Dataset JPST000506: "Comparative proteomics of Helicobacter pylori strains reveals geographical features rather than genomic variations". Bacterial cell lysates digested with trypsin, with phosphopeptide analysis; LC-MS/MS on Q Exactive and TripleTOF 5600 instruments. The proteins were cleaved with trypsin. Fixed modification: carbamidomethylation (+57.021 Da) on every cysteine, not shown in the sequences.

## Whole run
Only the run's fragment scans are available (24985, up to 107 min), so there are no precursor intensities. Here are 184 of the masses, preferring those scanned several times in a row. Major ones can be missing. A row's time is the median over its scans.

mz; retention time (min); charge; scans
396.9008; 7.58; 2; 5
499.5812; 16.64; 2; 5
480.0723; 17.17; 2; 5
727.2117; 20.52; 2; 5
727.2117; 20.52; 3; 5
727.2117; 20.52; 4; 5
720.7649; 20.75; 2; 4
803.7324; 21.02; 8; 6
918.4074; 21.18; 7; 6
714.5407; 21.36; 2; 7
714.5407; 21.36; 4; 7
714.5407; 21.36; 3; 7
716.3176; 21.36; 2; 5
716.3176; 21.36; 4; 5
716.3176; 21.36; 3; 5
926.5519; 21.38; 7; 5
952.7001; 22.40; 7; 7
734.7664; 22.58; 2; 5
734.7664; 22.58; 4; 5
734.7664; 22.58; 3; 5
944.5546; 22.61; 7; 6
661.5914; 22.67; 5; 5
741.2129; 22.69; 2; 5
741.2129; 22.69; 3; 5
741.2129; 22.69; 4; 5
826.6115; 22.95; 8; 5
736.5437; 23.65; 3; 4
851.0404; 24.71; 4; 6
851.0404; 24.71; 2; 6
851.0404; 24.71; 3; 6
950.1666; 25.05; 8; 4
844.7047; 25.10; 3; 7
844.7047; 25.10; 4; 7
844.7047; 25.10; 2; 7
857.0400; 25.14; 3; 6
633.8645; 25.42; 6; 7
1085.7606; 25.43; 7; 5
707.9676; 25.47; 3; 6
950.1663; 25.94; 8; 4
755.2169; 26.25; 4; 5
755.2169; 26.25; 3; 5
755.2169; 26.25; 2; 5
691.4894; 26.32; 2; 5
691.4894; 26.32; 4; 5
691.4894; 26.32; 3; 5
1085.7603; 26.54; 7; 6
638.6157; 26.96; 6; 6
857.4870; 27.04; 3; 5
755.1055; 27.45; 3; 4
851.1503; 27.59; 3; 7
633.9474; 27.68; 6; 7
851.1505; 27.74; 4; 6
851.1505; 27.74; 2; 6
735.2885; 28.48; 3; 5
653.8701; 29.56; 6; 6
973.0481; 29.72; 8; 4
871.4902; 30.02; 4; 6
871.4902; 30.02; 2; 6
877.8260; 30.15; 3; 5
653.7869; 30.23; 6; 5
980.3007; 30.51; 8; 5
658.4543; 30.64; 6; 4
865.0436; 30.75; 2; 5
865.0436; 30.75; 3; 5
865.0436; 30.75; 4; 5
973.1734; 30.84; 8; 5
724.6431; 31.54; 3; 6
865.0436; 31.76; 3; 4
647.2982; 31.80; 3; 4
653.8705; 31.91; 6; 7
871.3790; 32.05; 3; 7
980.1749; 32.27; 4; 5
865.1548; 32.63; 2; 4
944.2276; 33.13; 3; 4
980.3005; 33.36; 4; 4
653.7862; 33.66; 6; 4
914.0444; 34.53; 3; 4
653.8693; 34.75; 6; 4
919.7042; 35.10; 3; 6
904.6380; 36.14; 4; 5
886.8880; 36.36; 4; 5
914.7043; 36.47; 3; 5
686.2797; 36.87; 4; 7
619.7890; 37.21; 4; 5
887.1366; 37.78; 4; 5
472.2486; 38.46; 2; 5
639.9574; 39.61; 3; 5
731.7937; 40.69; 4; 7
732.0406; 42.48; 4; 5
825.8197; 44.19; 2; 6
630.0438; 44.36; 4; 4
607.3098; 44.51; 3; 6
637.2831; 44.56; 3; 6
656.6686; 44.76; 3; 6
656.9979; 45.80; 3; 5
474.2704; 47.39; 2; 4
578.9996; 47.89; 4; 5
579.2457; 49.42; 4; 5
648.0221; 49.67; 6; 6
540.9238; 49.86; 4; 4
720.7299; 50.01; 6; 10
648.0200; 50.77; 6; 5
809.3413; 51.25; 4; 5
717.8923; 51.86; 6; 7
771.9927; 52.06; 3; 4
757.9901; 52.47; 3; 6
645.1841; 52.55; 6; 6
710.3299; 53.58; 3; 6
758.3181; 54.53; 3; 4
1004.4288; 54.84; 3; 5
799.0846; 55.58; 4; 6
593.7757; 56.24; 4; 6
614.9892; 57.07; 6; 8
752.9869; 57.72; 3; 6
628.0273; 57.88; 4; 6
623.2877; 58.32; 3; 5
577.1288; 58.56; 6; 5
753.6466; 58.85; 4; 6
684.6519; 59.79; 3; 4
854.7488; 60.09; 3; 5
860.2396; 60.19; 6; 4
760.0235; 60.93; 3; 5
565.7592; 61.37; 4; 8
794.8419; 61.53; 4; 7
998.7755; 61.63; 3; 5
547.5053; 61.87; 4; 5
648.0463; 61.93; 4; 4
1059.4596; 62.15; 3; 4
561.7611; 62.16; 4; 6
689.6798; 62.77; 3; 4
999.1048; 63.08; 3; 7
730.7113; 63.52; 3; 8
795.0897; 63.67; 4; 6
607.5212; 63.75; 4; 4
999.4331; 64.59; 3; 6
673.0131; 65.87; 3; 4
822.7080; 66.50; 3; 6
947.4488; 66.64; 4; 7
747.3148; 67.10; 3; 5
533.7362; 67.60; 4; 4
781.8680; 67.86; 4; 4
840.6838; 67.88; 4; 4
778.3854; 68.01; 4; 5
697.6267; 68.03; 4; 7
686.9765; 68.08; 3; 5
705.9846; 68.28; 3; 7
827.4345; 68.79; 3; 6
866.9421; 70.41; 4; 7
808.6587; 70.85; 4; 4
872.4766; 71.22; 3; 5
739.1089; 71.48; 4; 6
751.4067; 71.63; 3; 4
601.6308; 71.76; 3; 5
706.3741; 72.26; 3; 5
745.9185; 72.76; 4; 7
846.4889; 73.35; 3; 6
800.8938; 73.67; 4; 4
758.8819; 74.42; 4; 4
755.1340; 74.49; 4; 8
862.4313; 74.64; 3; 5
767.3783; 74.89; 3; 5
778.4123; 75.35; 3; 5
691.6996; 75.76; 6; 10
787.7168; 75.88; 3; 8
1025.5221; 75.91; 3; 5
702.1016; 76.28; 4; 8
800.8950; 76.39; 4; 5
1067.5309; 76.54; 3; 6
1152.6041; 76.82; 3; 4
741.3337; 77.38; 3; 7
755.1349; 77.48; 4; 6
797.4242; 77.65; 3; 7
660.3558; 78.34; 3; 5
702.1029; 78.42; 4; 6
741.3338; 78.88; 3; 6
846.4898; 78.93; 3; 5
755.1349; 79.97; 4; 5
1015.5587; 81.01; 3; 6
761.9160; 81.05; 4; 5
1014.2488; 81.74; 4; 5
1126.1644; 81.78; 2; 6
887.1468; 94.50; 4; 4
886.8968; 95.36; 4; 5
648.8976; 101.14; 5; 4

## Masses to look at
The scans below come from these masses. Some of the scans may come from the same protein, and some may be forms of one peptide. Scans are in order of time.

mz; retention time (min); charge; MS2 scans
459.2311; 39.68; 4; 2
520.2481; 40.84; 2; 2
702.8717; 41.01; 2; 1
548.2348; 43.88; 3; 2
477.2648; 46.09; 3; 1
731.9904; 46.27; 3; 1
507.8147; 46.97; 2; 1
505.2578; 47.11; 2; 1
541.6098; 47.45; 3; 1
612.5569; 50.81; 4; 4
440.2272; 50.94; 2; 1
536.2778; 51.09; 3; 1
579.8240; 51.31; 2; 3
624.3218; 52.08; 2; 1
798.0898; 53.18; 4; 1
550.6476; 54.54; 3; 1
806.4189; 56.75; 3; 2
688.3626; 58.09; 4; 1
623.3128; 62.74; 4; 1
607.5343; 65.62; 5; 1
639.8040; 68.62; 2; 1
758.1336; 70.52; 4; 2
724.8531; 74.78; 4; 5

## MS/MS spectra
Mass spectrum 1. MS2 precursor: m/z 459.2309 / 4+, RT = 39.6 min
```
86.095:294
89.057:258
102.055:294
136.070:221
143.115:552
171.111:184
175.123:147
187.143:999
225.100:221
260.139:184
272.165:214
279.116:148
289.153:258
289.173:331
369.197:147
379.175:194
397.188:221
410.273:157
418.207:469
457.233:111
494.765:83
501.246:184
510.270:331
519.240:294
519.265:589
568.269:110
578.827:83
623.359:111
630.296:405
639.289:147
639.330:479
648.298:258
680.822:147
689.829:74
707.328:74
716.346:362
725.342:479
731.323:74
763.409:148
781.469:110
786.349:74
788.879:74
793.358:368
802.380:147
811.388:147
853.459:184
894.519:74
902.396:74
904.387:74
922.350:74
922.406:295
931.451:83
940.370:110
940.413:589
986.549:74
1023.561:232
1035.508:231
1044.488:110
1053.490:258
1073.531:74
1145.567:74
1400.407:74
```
Peptide candidates:
* GITIATSHIEYETENR, near certain
From: Elongation factor Tu (tuf, P56003)
Peak labels: 86.095 -> imm L/I; 102.055 -> imm E; 143.115 -> a2; 171.111 -> b2; 175.123 -> y1; 225.100 -> SH internal; 260.139 -> y4^2+; 272.165 -> b3; 289.153 -> y2; 397.188 -> y6-H2O^2+; 418.207 -> y3; 501.246 -> y4-H2O; 519.240 -> y4; 630.296 -> y5-H2O; 639.289 -> y10^2+; 648.298 -> y5; 680.822 -> y11-H2O^2+; 689.829 -> y11^2+; 716.346 -> y12-H2O^2+; 725.342 -> y12^2+; 763.409 -> b8-H2O; 793.358 -> y6-H2O; 811.388 -> y6; 894.519 -> b9; 922.406 -> y7-H2O; 940.413 -> y7; 1023.561 -> b10; 1035.508 -> y8-H2O; 1053.490 -> y8

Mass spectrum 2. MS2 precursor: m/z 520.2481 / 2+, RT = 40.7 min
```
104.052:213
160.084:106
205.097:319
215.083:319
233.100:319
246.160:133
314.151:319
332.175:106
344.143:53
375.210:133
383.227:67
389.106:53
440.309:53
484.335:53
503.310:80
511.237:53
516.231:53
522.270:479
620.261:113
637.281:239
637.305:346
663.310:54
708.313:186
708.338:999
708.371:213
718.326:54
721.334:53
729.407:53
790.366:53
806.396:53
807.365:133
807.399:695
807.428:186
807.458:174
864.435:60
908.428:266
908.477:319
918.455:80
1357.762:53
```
Peptide candidates:
* MTVADFEAR, near certain
From: DUF1104 domain-containing protein (F7218_05370, A0A7K1P0Q4)
Peak labels: 104.052 -> imm M; 205.097 -> a2; 215.083 -> b2-H2O; 233.100 -> b2; 246.160 -> y2; 314.151 -> b3-H2O; 332.175 -> b3; 375.210 -> y3; 511.237 -> precursor-H2O^2+; 522.270 -> y4; 620.261 -> y5-NH3; 637.305 -> y5; 708.338 -> y6; 790.366 -> y7-NH3; 807.399 -> y7; 908.428 -> y8

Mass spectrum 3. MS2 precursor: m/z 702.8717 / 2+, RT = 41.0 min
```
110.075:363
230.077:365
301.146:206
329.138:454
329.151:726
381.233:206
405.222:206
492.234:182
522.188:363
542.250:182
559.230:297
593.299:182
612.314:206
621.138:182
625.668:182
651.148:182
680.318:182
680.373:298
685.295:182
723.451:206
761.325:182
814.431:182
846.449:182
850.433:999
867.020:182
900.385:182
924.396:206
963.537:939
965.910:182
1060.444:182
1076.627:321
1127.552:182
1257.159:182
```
Peptide candidates:
* NDVLIGISTSGNSK, near certain
From: Phosphoheptose isomerase (gmhA, A0AAE7TS45)
Peak labels: 230.077 -> b2; 301.146 -> a3; 329.151 -> b3; 405.222 -> y4; 492.234 -> y5; 593.299 -> y6; 612.314 -> b6; 680.318 -> y7; 850.433 -> y9; 963.537 -> y10; 1076.627 -> y11

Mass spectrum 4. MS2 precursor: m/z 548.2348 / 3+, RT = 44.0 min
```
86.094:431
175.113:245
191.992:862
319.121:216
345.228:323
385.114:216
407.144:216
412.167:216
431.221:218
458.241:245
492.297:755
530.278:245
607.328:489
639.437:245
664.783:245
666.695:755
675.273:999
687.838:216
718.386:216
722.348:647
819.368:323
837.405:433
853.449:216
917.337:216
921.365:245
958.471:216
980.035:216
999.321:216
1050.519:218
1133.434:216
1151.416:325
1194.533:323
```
Peptide candidates:
* KGNMEDMDDDFGLR, near certain
From: DUF1104 domain-containing protein (F7218_05370, A0A7K1P0Q4)
Peak labels: 86.094 -> imm L/I; 175.113 -> y1; 345.228 -> y3; 431.221 -> b4; 492.297 -> y4; 607.328 -> y5; 675.273 -> b6; 722.348 -> y6; 819.368 -> y7-H2O; 837.405 -> y7; 921.365 -> b8; 1133.434 -> b10-H2O; 1151.416 -> b10; 1194.533 -> y10-H2O

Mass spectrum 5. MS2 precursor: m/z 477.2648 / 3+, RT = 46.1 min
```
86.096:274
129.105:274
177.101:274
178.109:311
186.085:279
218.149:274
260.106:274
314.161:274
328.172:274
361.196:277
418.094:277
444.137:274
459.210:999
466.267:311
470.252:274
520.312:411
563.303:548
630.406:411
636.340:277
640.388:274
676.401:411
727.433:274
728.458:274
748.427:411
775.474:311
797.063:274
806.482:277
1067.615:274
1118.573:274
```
Peptide candidates:
* MQQAPVVLSTLDK, very likely
From: NADH-quinone oxidoreductase subunit B (nuoB, O25851)
Peak labels: 86.096 -> imm L/I; 129.105 -> y1-H2O; 260.106 -> b2; 328.172 -> QQA internal; 459.210 -> b4; 563.303 -> y5; 676.401 -> y6; 775.474 -> y7

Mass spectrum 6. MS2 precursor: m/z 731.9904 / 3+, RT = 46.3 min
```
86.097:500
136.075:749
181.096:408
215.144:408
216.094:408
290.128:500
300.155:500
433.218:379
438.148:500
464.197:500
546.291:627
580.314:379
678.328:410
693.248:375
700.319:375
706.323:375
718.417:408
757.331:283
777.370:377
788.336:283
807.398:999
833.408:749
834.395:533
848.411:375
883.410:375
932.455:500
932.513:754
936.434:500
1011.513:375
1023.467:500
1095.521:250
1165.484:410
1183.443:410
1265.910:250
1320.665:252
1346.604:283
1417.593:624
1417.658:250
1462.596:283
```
Peptide candidates:
* DAIYSGAVAYCSETCLNDKG, near certain
From: Prokaryotic metallothionein family protein (B0X41_00515, A0A2T6T3T8)
Peak labels: 86.097 -> imm L/I; 136.075 -> imm Y; 300.155 -> b3; 433.218 -> y4; 546.291 -> y5; 678.328 -> b7; 700.319 -> y12-H2O^2+; 706.323 -> y6; 777.370 -> b8; 807.398 -> y7; 848.411 -> b9; 936.434 -> y8; 1011.513 -> b10; 1023.467 -> y9; 1165.484 -> y10-H2O; 1183.443 -> y10; 1346.604 -> y11; 1417.593 -> y12

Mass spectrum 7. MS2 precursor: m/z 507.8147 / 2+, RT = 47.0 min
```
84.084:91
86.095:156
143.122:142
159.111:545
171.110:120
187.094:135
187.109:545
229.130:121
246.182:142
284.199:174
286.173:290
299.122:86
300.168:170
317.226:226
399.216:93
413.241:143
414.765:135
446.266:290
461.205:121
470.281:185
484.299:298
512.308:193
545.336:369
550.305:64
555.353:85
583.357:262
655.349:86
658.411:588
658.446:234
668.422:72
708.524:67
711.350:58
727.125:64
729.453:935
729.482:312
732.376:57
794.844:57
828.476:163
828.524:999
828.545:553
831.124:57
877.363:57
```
Peptide candidates:
* SVVAIVEAVK, near certain
From: Small ribosomal subunit protein uS10 (rpsJ, P66328)
Peak labels: 86.095 -> imm L/I; 143.122 -> VA-CO internal; 159.111 -> a2; 171.110 -> VA internal; 187.109 -> b2; 246.182 -> y2; 284.199 -> VAI internal; 286.173 -> b3; 317.226 -> y3; 413.241 -> AIVE internal; 414.765 -> y8^2+; 446.266 -> y4; 470.281 -> b5; 545.336 -> y5; 658.411 -> y6; 729.453 -> y7; 828.524 -> y8

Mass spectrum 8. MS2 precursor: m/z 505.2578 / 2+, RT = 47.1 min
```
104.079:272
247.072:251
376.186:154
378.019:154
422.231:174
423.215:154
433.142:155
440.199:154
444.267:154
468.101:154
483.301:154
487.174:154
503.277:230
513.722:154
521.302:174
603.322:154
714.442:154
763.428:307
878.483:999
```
Peptide candidates:
* MDFINIEK, very likely
From: Leucine--tRNA ligase (leuS, Q9ZJ63)
Peak labels: 247.072 -> b2; 376.186 -> DFI internal; 503.277 -> y4; 763.428 -> y6; 878.483 -> y7

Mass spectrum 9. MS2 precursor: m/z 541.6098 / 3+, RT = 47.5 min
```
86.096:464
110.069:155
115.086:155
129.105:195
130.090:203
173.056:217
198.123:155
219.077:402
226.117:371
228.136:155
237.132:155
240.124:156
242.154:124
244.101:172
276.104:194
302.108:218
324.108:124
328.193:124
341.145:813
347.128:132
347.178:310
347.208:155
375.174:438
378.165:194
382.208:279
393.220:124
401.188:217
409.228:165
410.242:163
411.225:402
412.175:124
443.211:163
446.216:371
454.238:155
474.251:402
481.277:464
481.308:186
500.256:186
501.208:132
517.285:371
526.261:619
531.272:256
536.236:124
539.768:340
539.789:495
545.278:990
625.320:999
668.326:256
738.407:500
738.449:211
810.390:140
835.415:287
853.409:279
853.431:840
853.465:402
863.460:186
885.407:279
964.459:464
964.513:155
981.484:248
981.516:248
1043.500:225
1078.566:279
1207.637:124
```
Peptide candidates:
* M[Oxidation]AGVVAPQDIVDYTK, near certain
From: DUF1104 domain-containing protein (F7218_05370, A0A7K1P0Q4)
Peak labels: 86.096 -> imm L/I; 129.105 -> y1-H2O; 130.090 -> y1-NH3; 198.123 -> PQ-CO internal; 219.077 -> b2; 226.117 -> PQ internal; 228.136 -> AGV internal; 276.104 -> b3; 328.193 -> DIV internal; 341.145 -> PQD internal; 347.178 -> a4; 375.174 -> b4; 378.165 -> VDY internal; 393.220 -> y3-H2O; 410.242 -> b5-CH4SO; 411.225 -> y3; 443.211 -> DIVD internal; 454.238 -> PQDI internal; 474.251 -> b5; 481.277 -> b6-CH4SO; 517.285 -> a6; 526.261 -> y4; 531.272 -> y9-NH3^2+; 539.768 -> y9^2+; 545.278 -> b6; 625.320 -> y5; 668.326 -> PQDIVD internal; 738.407 -> y6; 835.415 -> y7-H2O; 853.431 -> y7; 885.407 -> b9; 964.459 -> y8-NH3; 981.484 -> y8; 1078.566 -> y9

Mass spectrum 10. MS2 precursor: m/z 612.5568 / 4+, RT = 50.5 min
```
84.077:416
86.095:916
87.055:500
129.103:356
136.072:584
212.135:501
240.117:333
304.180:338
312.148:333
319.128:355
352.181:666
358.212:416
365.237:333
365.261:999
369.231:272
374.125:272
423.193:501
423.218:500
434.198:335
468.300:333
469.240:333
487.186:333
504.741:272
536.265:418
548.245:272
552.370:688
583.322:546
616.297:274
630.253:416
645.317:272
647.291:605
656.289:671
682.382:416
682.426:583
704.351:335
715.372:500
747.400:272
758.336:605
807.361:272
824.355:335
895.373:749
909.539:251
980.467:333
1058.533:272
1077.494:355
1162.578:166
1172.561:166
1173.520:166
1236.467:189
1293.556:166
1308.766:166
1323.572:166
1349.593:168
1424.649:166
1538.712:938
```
Peptide candidates:
* AYEHEQHISESINNIVDHAIK, near certain
From: Bacterial non-heme ferritin (ftnA, P52093)
Peak labels: 86.095 -> imm L/I; 87.055 -> imm N; 129.103 -> y1-H2O; 468.300 -> y4; 504.741 -> b8^2+; 548.245 -> b9^2+; 583.322 -> y5; 630.253 -> b5; 647.291 -> b11-H2O^2+; 656.289 -> b11^2+; 682.382 -> y6; 758.336 -> b6; 895.373 -> b7; 909.539 -> y8; 1077.494 -> b9-H2O; 1293.556 -> b11-H2O; 1424.649 -> b12; 1538.712 -> b13

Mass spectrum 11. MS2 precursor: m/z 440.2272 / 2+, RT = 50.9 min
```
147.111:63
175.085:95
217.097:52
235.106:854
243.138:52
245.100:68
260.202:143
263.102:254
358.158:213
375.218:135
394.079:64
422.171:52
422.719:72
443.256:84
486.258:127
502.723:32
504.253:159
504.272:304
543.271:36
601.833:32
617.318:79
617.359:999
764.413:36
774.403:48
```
Peptide candidates:
* DFLEDLK, near certain
From: Bifunctional DNA-directed RNA polymerase subunit beta-beta' (rpoBC, O25806)
Peak labels: 147.111 -> y1; 235.106 -> a2; 243.138 -> LE internal; 245.100 -> b2-H2O; 260.202 -> y2; 263.102 -> b2; 358.158 -> LED internal; 375.218 -> y3; 486.258 -> y4-H2O; 504.272 -> y4; 617.359 -> y5; 764.413 -> y6

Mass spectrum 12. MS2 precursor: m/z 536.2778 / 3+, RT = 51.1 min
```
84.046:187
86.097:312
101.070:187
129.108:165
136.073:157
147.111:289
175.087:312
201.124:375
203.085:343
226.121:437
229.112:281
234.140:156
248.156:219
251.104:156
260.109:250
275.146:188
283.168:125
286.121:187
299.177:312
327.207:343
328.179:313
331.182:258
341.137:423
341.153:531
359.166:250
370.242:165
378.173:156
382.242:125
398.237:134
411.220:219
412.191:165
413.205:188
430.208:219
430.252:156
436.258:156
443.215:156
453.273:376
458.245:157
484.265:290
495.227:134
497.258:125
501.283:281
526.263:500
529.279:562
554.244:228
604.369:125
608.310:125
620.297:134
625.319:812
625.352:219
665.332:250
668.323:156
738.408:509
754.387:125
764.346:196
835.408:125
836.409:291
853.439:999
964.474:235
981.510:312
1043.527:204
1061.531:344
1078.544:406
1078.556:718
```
Against scan 9, the neutral mass is about 16.00 Da lighter. The peaks in common include that scan's y3, y4, y5, y6, y7 and y9. Moved by the same mass: scan 9's b2 to 203.085, b3 to 260.109, b5 to 458.245, b6 to 529.279.
Peptide candidates:
* MAGVVAPQDIVDYTK, near certain
From: DUF1104 domain-containing protein (F7218_05370, A0A7K1P0Q4)
Peak labels: 84.046 -> imm Q-NH3; 86.097 -> imm L/I; 101.070 -> imm Q; 147.111 -> y1; 175.087 -> a2; 203.085 -> b2; 226.121 -> PQ internal; 248.156 -> y2; 260.109 -> b3; 327.207 -> AGVV internal; 331.182 -> a4; 341.153 -> b4-H2O; 359.166 -> b4; 411.220 -> y3; 430.252 -> a5; 443.215 -> DIVD internal; 458.245 -> b5; 501.283 -> a6; 526.263 -> y4; 529.279 -> b6; 608.310 -> b7-H2O; 625.319 -> y5; 665.332 -> y12-H2O^2+; 668.323 -> PQDIVD internal; 738.408 -> y6; 754.387 -> b8; 835.408 -> y7-H2O; 836.409 -> y7-NH3; 853.439 -> y7; 964.474 -> b10-H2O; 981.510 -> y8; 1061.531 -> y9-NH3; 1078.544 -> y9

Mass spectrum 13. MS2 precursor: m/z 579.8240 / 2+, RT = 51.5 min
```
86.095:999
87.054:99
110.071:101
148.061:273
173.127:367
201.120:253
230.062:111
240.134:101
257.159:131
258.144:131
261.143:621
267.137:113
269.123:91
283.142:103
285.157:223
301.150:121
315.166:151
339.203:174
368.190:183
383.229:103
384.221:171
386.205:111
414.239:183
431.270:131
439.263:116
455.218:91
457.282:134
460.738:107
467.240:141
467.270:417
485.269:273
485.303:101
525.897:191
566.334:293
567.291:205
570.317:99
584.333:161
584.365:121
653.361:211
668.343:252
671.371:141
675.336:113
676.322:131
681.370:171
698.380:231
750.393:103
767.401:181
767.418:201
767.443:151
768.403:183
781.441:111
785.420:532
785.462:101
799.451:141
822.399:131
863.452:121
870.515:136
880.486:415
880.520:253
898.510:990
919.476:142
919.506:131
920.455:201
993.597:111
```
Peptide candidates:
* TVGAGVVSNIIE, near certain
From: Elongation factor Tu (tuf, P56003)
Peak labels: 86.095 -> imm L/I; 87.054 -> imm N; 148.061 -> y1; 173.127 -> a2; 201.120 -> b2; 240.134 -> b3-H2O; 258.144 -> b3; 261.143 -> y2; 283.142 -> VSN-H2O internal; 285.157 -> VGAG internal; 301.150 -> VSN internal; 315.166 -> SNI internal; 368.190 -> b5-H2O; 386.205 -> b5; 414.239 -> VSNI internal; 457.282 -> a6; 467.270 -> b6-H2O; 485.269 -> b6; 566.334 -> b7-H2O; 584.333 -> b7; 653.361 -> b8-H2O; 671.371 -> b8; 767.401 -> b9-H2O; 768.403 -> b9-NH3; 785.420 -> b9; 880.486 -> b10-H2O; 898.510 -> b10; 993.597 -> b11-H2O

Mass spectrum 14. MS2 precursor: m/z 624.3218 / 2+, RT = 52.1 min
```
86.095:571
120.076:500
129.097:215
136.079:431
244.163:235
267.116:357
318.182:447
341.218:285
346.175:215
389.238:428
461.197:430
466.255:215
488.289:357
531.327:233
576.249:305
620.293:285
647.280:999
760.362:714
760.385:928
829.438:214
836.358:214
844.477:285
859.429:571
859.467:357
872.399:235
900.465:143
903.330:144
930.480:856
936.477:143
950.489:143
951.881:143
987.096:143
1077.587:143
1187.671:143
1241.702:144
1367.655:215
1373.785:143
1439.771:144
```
Peptide candidates:
* GLFAVIADDNGR, near certain
From: Bifunctional DNA-directed RNA polymerase subunit beta-beta' (rpoBC, O25806)
Peak labels: 86.095 -> imm L/I; 318.182 -> b3; 346.175 -> y3; 461.197 -> y4; 488.289 -> b5; 576.249 -> y5; 647.280 -> y6; 760.362 -> y7; 859.429 -> y8; 930.480 -> y9

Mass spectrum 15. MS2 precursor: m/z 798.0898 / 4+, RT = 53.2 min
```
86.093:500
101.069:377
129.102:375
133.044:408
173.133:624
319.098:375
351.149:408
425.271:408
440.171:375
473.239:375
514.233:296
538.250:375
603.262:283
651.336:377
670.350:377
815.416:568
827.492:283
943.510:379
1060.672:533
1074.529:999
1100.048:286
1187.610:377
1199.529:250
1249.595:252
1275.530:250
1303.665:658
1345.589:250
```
Peptide candidates:
* SIEEEATNCSDSSM[Oxidation]QAMDIMQFQDIHR, long shot
* SIEEEATNCSDSSMQAM[Oxidation]DIMQFQDIHR, long shot
Same sequence; the site is what is uncertain.
From: a variant or close relative of Chemotaxis protein (HG562_00790, A0AAE7PHN8), if the peptide is right
Peak labels under the best match: 86.093 -> imm L/I; 133.044 -> imm C(cam); 173.133 -> a2; 425.271 -> y3; 651.336 -> y5-NH3; 815.416 -> y6; 943.510 -> y7; 1074.529 -> y8; 1187.610 -> y9

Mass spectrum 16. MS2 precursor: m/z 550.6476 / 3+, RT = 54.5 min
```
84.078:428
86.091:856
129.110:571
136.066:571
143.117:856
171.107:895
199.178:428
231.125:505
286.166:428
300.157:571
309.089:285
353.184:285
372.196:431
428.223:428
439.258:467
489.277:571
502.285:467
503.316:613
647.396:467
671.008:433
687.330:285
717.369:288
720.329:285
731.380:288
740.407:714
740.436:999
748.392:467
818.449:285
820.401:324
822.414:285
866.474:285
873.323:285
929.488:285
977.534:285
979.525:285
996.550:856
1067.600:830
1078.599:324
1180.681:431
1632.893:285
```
Peptide candidates:
* AVGELLANELHSGLVK, very likely
From: Bifunctional DNA-directed RNA polymerase subunit beta-beta' (rpoBC, O25806)
Peak labels: 143.117 -> a2; 171.107 -> b2; 300.157 -> GEL internal; 503.316 -> y5; 647.396 -> y12^2+; 731.380 -> y14-H2O^2+; 740.407 -> y14^2+; 979.525 -> y9-NH3; 996.550 -> y9; 1067.600 -> y10; 1180.681 -> y11

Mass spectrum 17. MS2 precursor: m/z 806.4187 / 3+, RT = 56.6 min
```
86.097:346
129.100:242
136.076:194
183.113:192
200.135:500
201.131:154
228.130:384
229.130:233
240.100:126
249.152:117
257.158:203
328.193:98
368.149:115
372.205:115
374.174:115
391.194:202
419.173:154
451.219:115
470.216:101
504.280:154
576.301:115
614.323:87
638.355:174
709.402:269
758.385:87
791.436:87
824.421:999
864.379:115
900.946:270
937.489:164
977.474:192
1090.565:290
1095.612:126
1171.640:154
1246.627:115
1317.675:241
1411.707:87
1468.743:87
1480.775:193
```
Peptide candidates:
* NIYILGEGKEEAYIDAYSLQK, near certain
From: a variant or close relative of Bifunctional DNA-directed RNA polymerase subunit beta-beta' (rpoBC, O25806)
Peak labels: 86.097 -> imm L/I; 129.100 -> y1-H2O; 136.076 -> imm Y; 200.135 -> a2; 228.130 -> b2; 257.158 -> y2-H2O; 374.174 -> b3-NH3; 391.194 -> b3; 504.280 -> b4; 638.355 -> y5; 709.402 -> y6; 824.421 -> y7; 900.946 -> y16^2+; 937.489 -> y8; 1171.640 -> y10; 1246.627 -> b11; 1317.675 -> b12; 1411.707 -> y12-H2O; 1480.775 -> b13

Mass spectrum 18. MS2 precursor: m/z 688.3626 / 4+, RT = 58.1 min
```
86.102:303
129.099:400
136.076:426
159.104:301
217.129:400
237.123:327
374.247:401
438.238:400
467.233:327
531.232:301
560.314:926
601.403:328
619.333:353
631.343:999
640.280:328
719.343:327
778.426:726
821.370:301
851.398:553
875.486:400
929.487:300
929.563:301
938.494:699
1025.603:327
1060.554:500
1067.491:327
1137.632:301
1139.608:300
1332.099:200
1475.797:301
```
Peptide candidates:
* DAINHSLNTDILRPVSEPFAAN[Deamidated]GGLK, toss-up
From: a variant or close relative of Phosphogluconate dehydratase (edd, P56111), if the peptide is right
Peak labels: 374.247 -> y4; 438.238 -> y9^2+; 560.314 -> y6; 631.343 -> y7; 778.426 -> y8; 875.486 -> y9; 929.487 -> b17-H2O^2+; 938.494 -> b17^2+; 1060.554 -> b19^2+

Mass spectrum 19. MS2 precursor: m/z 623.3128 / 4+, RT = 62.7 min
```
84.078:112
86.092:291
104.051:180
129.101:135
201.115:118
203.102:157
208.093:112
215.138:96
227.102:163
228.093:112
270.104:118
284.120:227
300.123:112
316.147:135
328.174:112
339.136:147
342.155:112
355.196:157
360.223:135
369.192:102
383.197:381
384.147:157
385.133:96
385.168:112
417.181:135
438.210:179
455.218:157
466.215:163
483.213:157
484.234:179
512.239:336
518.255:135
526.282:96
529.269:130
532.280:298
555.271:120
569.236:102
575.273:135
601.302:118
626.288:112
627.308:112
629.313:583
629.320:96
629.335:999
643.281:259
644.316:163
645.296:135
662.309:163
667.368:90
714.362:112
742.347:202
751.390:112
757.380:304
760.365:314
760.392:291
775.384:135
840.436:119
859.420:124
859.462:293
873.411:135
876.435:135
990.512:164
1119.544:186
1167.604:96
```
Peptide candidates:
* TTDVTGSITLPEGVEMVMPGDNVK, near certain
From: Elongation factor Tu (tuf, P56003)
Peak labels: 84.078 -> imm K-NH3; 104.051 -> imm M; 129.101 -> y1-H2O; 203.102 -> b2; 284.120 -> PEG internal; 300.123 -> b3-H2O; 316.147 -> TDV internal; 328.174 -> VMP internal; 360.223 -> y3; 383.197 -> PEGV internal; 384.147 -> PGDN internal; 417.181 -> b4; 512.239 -> PEGVE internal; 518.255 -> b5; 532.280 -> y5; 575.273 -> b6; 601.302 -> y11-NH3^2+; 629.313 -> y12-H2O^2+; 629.320 -> y6; 643.281 -> PEGVEM internal; 662.309 -> b7; 742.347 -> y7-H2O; 757.380 -> b8-H2O; 760.365 -> y7; 775.384 -> b8; 859.420 -> y8; 876.435 -> b9; 990.512 -> y9; 1119.544 -> y10

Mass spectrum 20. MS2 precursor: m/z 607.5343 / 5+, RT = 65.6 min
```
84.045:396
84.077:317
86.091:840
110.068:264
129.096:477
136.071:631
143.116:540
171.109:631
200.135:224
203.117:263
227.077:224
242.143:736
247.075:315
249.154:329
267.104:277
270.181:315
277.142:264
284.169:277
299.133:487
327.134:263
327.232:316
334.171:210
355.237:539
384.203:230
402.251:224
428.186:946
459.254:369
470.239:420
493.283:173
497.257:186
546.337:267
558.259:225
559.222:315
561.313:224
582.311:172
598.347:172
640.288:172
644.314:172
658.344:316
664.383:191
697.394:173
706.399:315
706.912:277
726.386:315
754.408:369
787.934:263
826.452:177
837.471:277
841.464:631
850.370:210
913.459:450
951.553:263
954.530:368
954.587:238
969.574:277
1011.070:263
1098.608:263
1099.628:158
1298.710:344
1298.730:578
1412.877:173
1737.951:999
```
Peptide candidates:
* AVAIPSQDMVLGLYYLSLEKSGVKGEHK at M+1, near certain
From: Bifunctional DNA-directed RNA polymerase subunit beta-beta' (rpoBC, O25806)
Peak labels: 84.045 -> imm E-H2O; 143.116 -> a2; 171.109 -> b2; 242.143 -> b3; 270.181 -> VLG internal; 284.169 -> y2; 355.237 -> b4; 428.186 -> PSQD internal; 470.239 -> y4; 559.222 -> PSQDM internal; 598.347 -> y5; 697.394 -> y6; 706.399 -> y13^2+; 706.912 -> y13^2+ iso1; 754.408 -> y7; 787.934 -> y14^2+; 841.464 -> y8; 913.459 -> b9; 951.553 -> y9-H2O; 954.530 -> y17^2+; 969.574 -> y9; 1011.070 -> y18^2+; 1098.608 -> y10; 1099.628 -> y10 iso1; 1298.710 -> y12; 1737.951 -> y15

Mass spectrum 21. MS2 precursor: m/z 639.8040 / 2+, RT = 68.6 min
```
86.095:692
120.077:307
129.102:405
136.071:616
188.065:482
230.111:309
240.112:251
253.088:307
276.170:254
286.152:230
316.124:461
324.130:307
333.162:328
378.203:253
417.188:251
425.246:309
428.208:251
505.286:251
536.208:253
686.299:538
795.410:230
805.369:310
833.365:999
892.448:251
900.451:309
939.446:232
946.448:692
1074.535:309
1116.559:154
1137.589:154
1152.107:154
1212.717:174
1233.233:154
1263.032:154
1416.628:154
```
Peptide candidates:
* DHATFNFLQW, near certain
From: Bacterial non-heme ferritin (ftnA, P52093)
Peak labels: 86.095 -> imm L/I; 253.088 -> b2; 316.124 -> y2-NH3; 324.130 -> b3; 333.162 -> y2; 417.188 -> b7^2+; 686.299 -> b6; 805.369 -> a7; 833.365 -> b7; 946.448 -> b8; 1074.535 -> b9

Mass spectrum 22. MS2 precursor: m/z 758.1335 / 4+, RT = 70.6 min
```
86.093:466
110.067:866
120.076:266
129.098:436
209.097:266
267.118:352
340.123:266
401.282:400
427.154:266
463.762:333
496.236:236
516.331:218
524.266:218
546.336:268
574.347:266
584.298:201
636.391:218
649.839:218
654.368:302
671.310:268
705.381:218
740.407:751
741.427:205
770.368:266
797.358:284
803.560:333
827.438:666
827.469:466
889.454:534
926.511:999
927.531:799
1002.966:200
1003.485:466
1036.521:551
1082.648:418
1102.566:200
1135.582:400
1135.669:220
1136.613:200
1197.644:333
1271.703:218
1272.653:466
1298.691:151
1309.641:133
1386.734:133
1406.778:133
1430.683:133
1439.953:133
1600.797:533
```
Peptide candidates:
* [Gln->pyro-Glu]-QILVHADEFVHAGEAMTDGVVSSHDILR, near certain
From: a variant or close relative of Bifunctional DNA-directed RNA polymerase subunit beta-beta' (rpoBC, O25806)
Peak labels: 401.282 -> y3; 463.762 -> y8^2+; 516.331 -> y4; 574.347 -> b5; 649.839 -> y12^2+; 740.407 -> y6; 827.438 -> y7; 889.454 -> b8; 926.511 -> y8; 1002.966 -> b19^2+; 1036.521 -> b9; 1135.582 -> b10; 1197.644 -> y11; 1272.653 -> b11; 1298.691 -> y12; 1600.797 -> b15

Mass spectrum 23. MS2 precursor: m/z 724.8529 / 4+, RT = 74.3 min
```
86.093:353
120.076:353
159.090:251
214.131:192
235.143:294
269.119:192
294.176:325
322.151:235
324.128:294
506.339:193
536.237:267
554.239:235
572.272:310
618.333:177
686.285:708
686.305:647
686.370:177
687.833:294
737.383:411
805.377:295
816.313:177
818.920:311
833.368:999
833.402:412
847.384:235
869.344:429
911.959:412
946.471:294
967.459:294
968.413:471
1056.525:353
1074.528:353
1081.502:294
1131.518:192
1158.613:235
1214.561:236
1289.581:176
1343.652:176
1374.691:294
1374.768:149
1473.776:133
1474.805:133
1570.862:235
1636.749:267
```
Relative to scan 21, the neutral mass is about 1617.79 Da heavier. Recurring here: that scan's b3, b6, b7 and b9.
Peptide candidates:
* DHATFNFLQWYVSEQHEEEVLFK, near certain
From: Bacterial non-heme ferritin (ftnA, P52093)
Peak labels: 159.090 -> imm W; 294.176 -> y2; 324.128 -> b3; 506.339 -> y4; 554.239 -> b5-H2O; 572.272 -> b5; 618.333 -> y5-NH3; 686.285 -> b6; 687.833 -> y11^2+; 737.383 -> y12^2+; 805.377 -> b13^2+; 816.313 -> b7-NH3; 818.920 -> y13^2+; 833.368 -> b7; 911.959 -> y14^2+; 946.471 -> b8; 967.459 -> y15-NH3^2+; 1056.525 -> b9-H2O; 1074.528 -> b9; 1131.518 -> b18^2+; 1158.613 -> y9; 1374.691 -> y11; 1473.776 -> y12; 1636.749 -> y13

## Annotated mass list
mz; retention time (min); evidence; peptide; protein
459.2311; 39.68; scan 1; GITIATSHIEYETENR; tuf
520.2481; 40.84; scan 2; MTVADFEAR; DUF1104 domain-containing protein (A0A7K1P0Q4)
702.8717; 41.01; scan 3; NDVLIGISTSGNSK; gmhA
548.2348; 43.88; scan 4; KGNMEDMDDDFGLR; DUF1104 domain-containing protein (A0A7K1P0Q4)
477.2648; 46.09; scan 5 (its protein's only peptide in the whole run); MQQAPVVLSTLDK; nuoB (rests on one peptide)
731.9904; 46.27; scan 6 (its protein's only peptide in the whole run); DAIYSGAVAYCSETCLNDKG; Prokaryotic metallothionein family protein (A0A2T6T3T8) (rests on one peptide)
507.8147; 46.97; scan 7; SVVAIVEAVK; rpsJ
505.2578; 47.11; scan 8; MDFINIEK; leuS
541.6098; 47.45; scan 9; M[Oxidation]AGVVAPQDIVDYTK; DUF1104 domain-containing protein (A0A7K1P0Q4)
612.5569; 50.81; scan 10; AYEHEQHISESINNIVDHAIK; ftnA
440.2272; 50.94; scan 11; DFLEDLK; rpoBC
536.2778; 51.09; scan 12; MAGVVAPQDIVDYTK; DUF1104 domain-containing protein (A0A7K1P0Q4)
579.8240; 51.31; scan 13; TVGAGVVSNIIE; tuf
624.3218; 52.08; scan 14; GLFAVIADDNGR; rpoBC
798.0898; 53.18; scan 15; SIEEEATNCSDSSM[Oxidation]QAMDIMQFQDIHR (only a guess); a variant or close relative of Chemotaxis protein (A0AAE7PHN8), if the peptide is right
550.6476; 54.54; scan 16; AVGELLANELHSGLVK; rpoBC
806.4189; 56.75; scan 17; NIYILGEGKEEAYIDAYSLQK; a variant or close relative of rpoBC
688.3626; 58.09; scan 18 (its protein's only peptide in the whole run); DAINHSLNTDILRPVSEPFAAN[Deamidated]GGLK (uncertain); a variant or close relative of edd, if the peptide is right (rests on one peptide)
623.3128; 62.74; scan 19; TTDVTGSITLPEGVEMVMPGDNVK; tuf
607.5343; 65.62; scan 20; AVAIPSQDMVLGLYYLSLEKSGVKGEHK at M+1; rpoBC
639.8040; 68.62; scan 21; DHATFNFLQW; ftnA
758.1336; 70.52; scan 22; [Gln->pyro-Glu]-QILVHADEFVHAGEAMTDGVVSSHDILR; a variant or close relative of rpoBC
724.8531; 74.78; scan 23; DHATFNFLQWYVSEQHEEEVLFK; ftnA

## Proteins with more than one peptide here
- Scans 1, 13 and 19: 3 peptides of Elongation factor Tu (tuf, P56003). These scans cover residues 60-75, 340-363 and 388-399 of its 399 residues.
- Scans 2, 4, 9 and 12: 3 peptides of DUF1104 domain-containing protein (F7218_05370, A0A7K1P0Q4). These scans cover residues 34-48, 80-88 and 98-111 of its 156 residues.
- Scans 10, 21 and 23: 3 peptides of Bacterial non-heme ferritin (ftnA, P52093). These scans cover residues 90-110 and 113-135 of its 167 residues.
- Scans 11, 14, 16, 17, 20 and 22: 6 peptides of Bifunctional DNA-directed RNA polymerase subunit beta-beta' (rpoBC, O25806) or of its close relatives.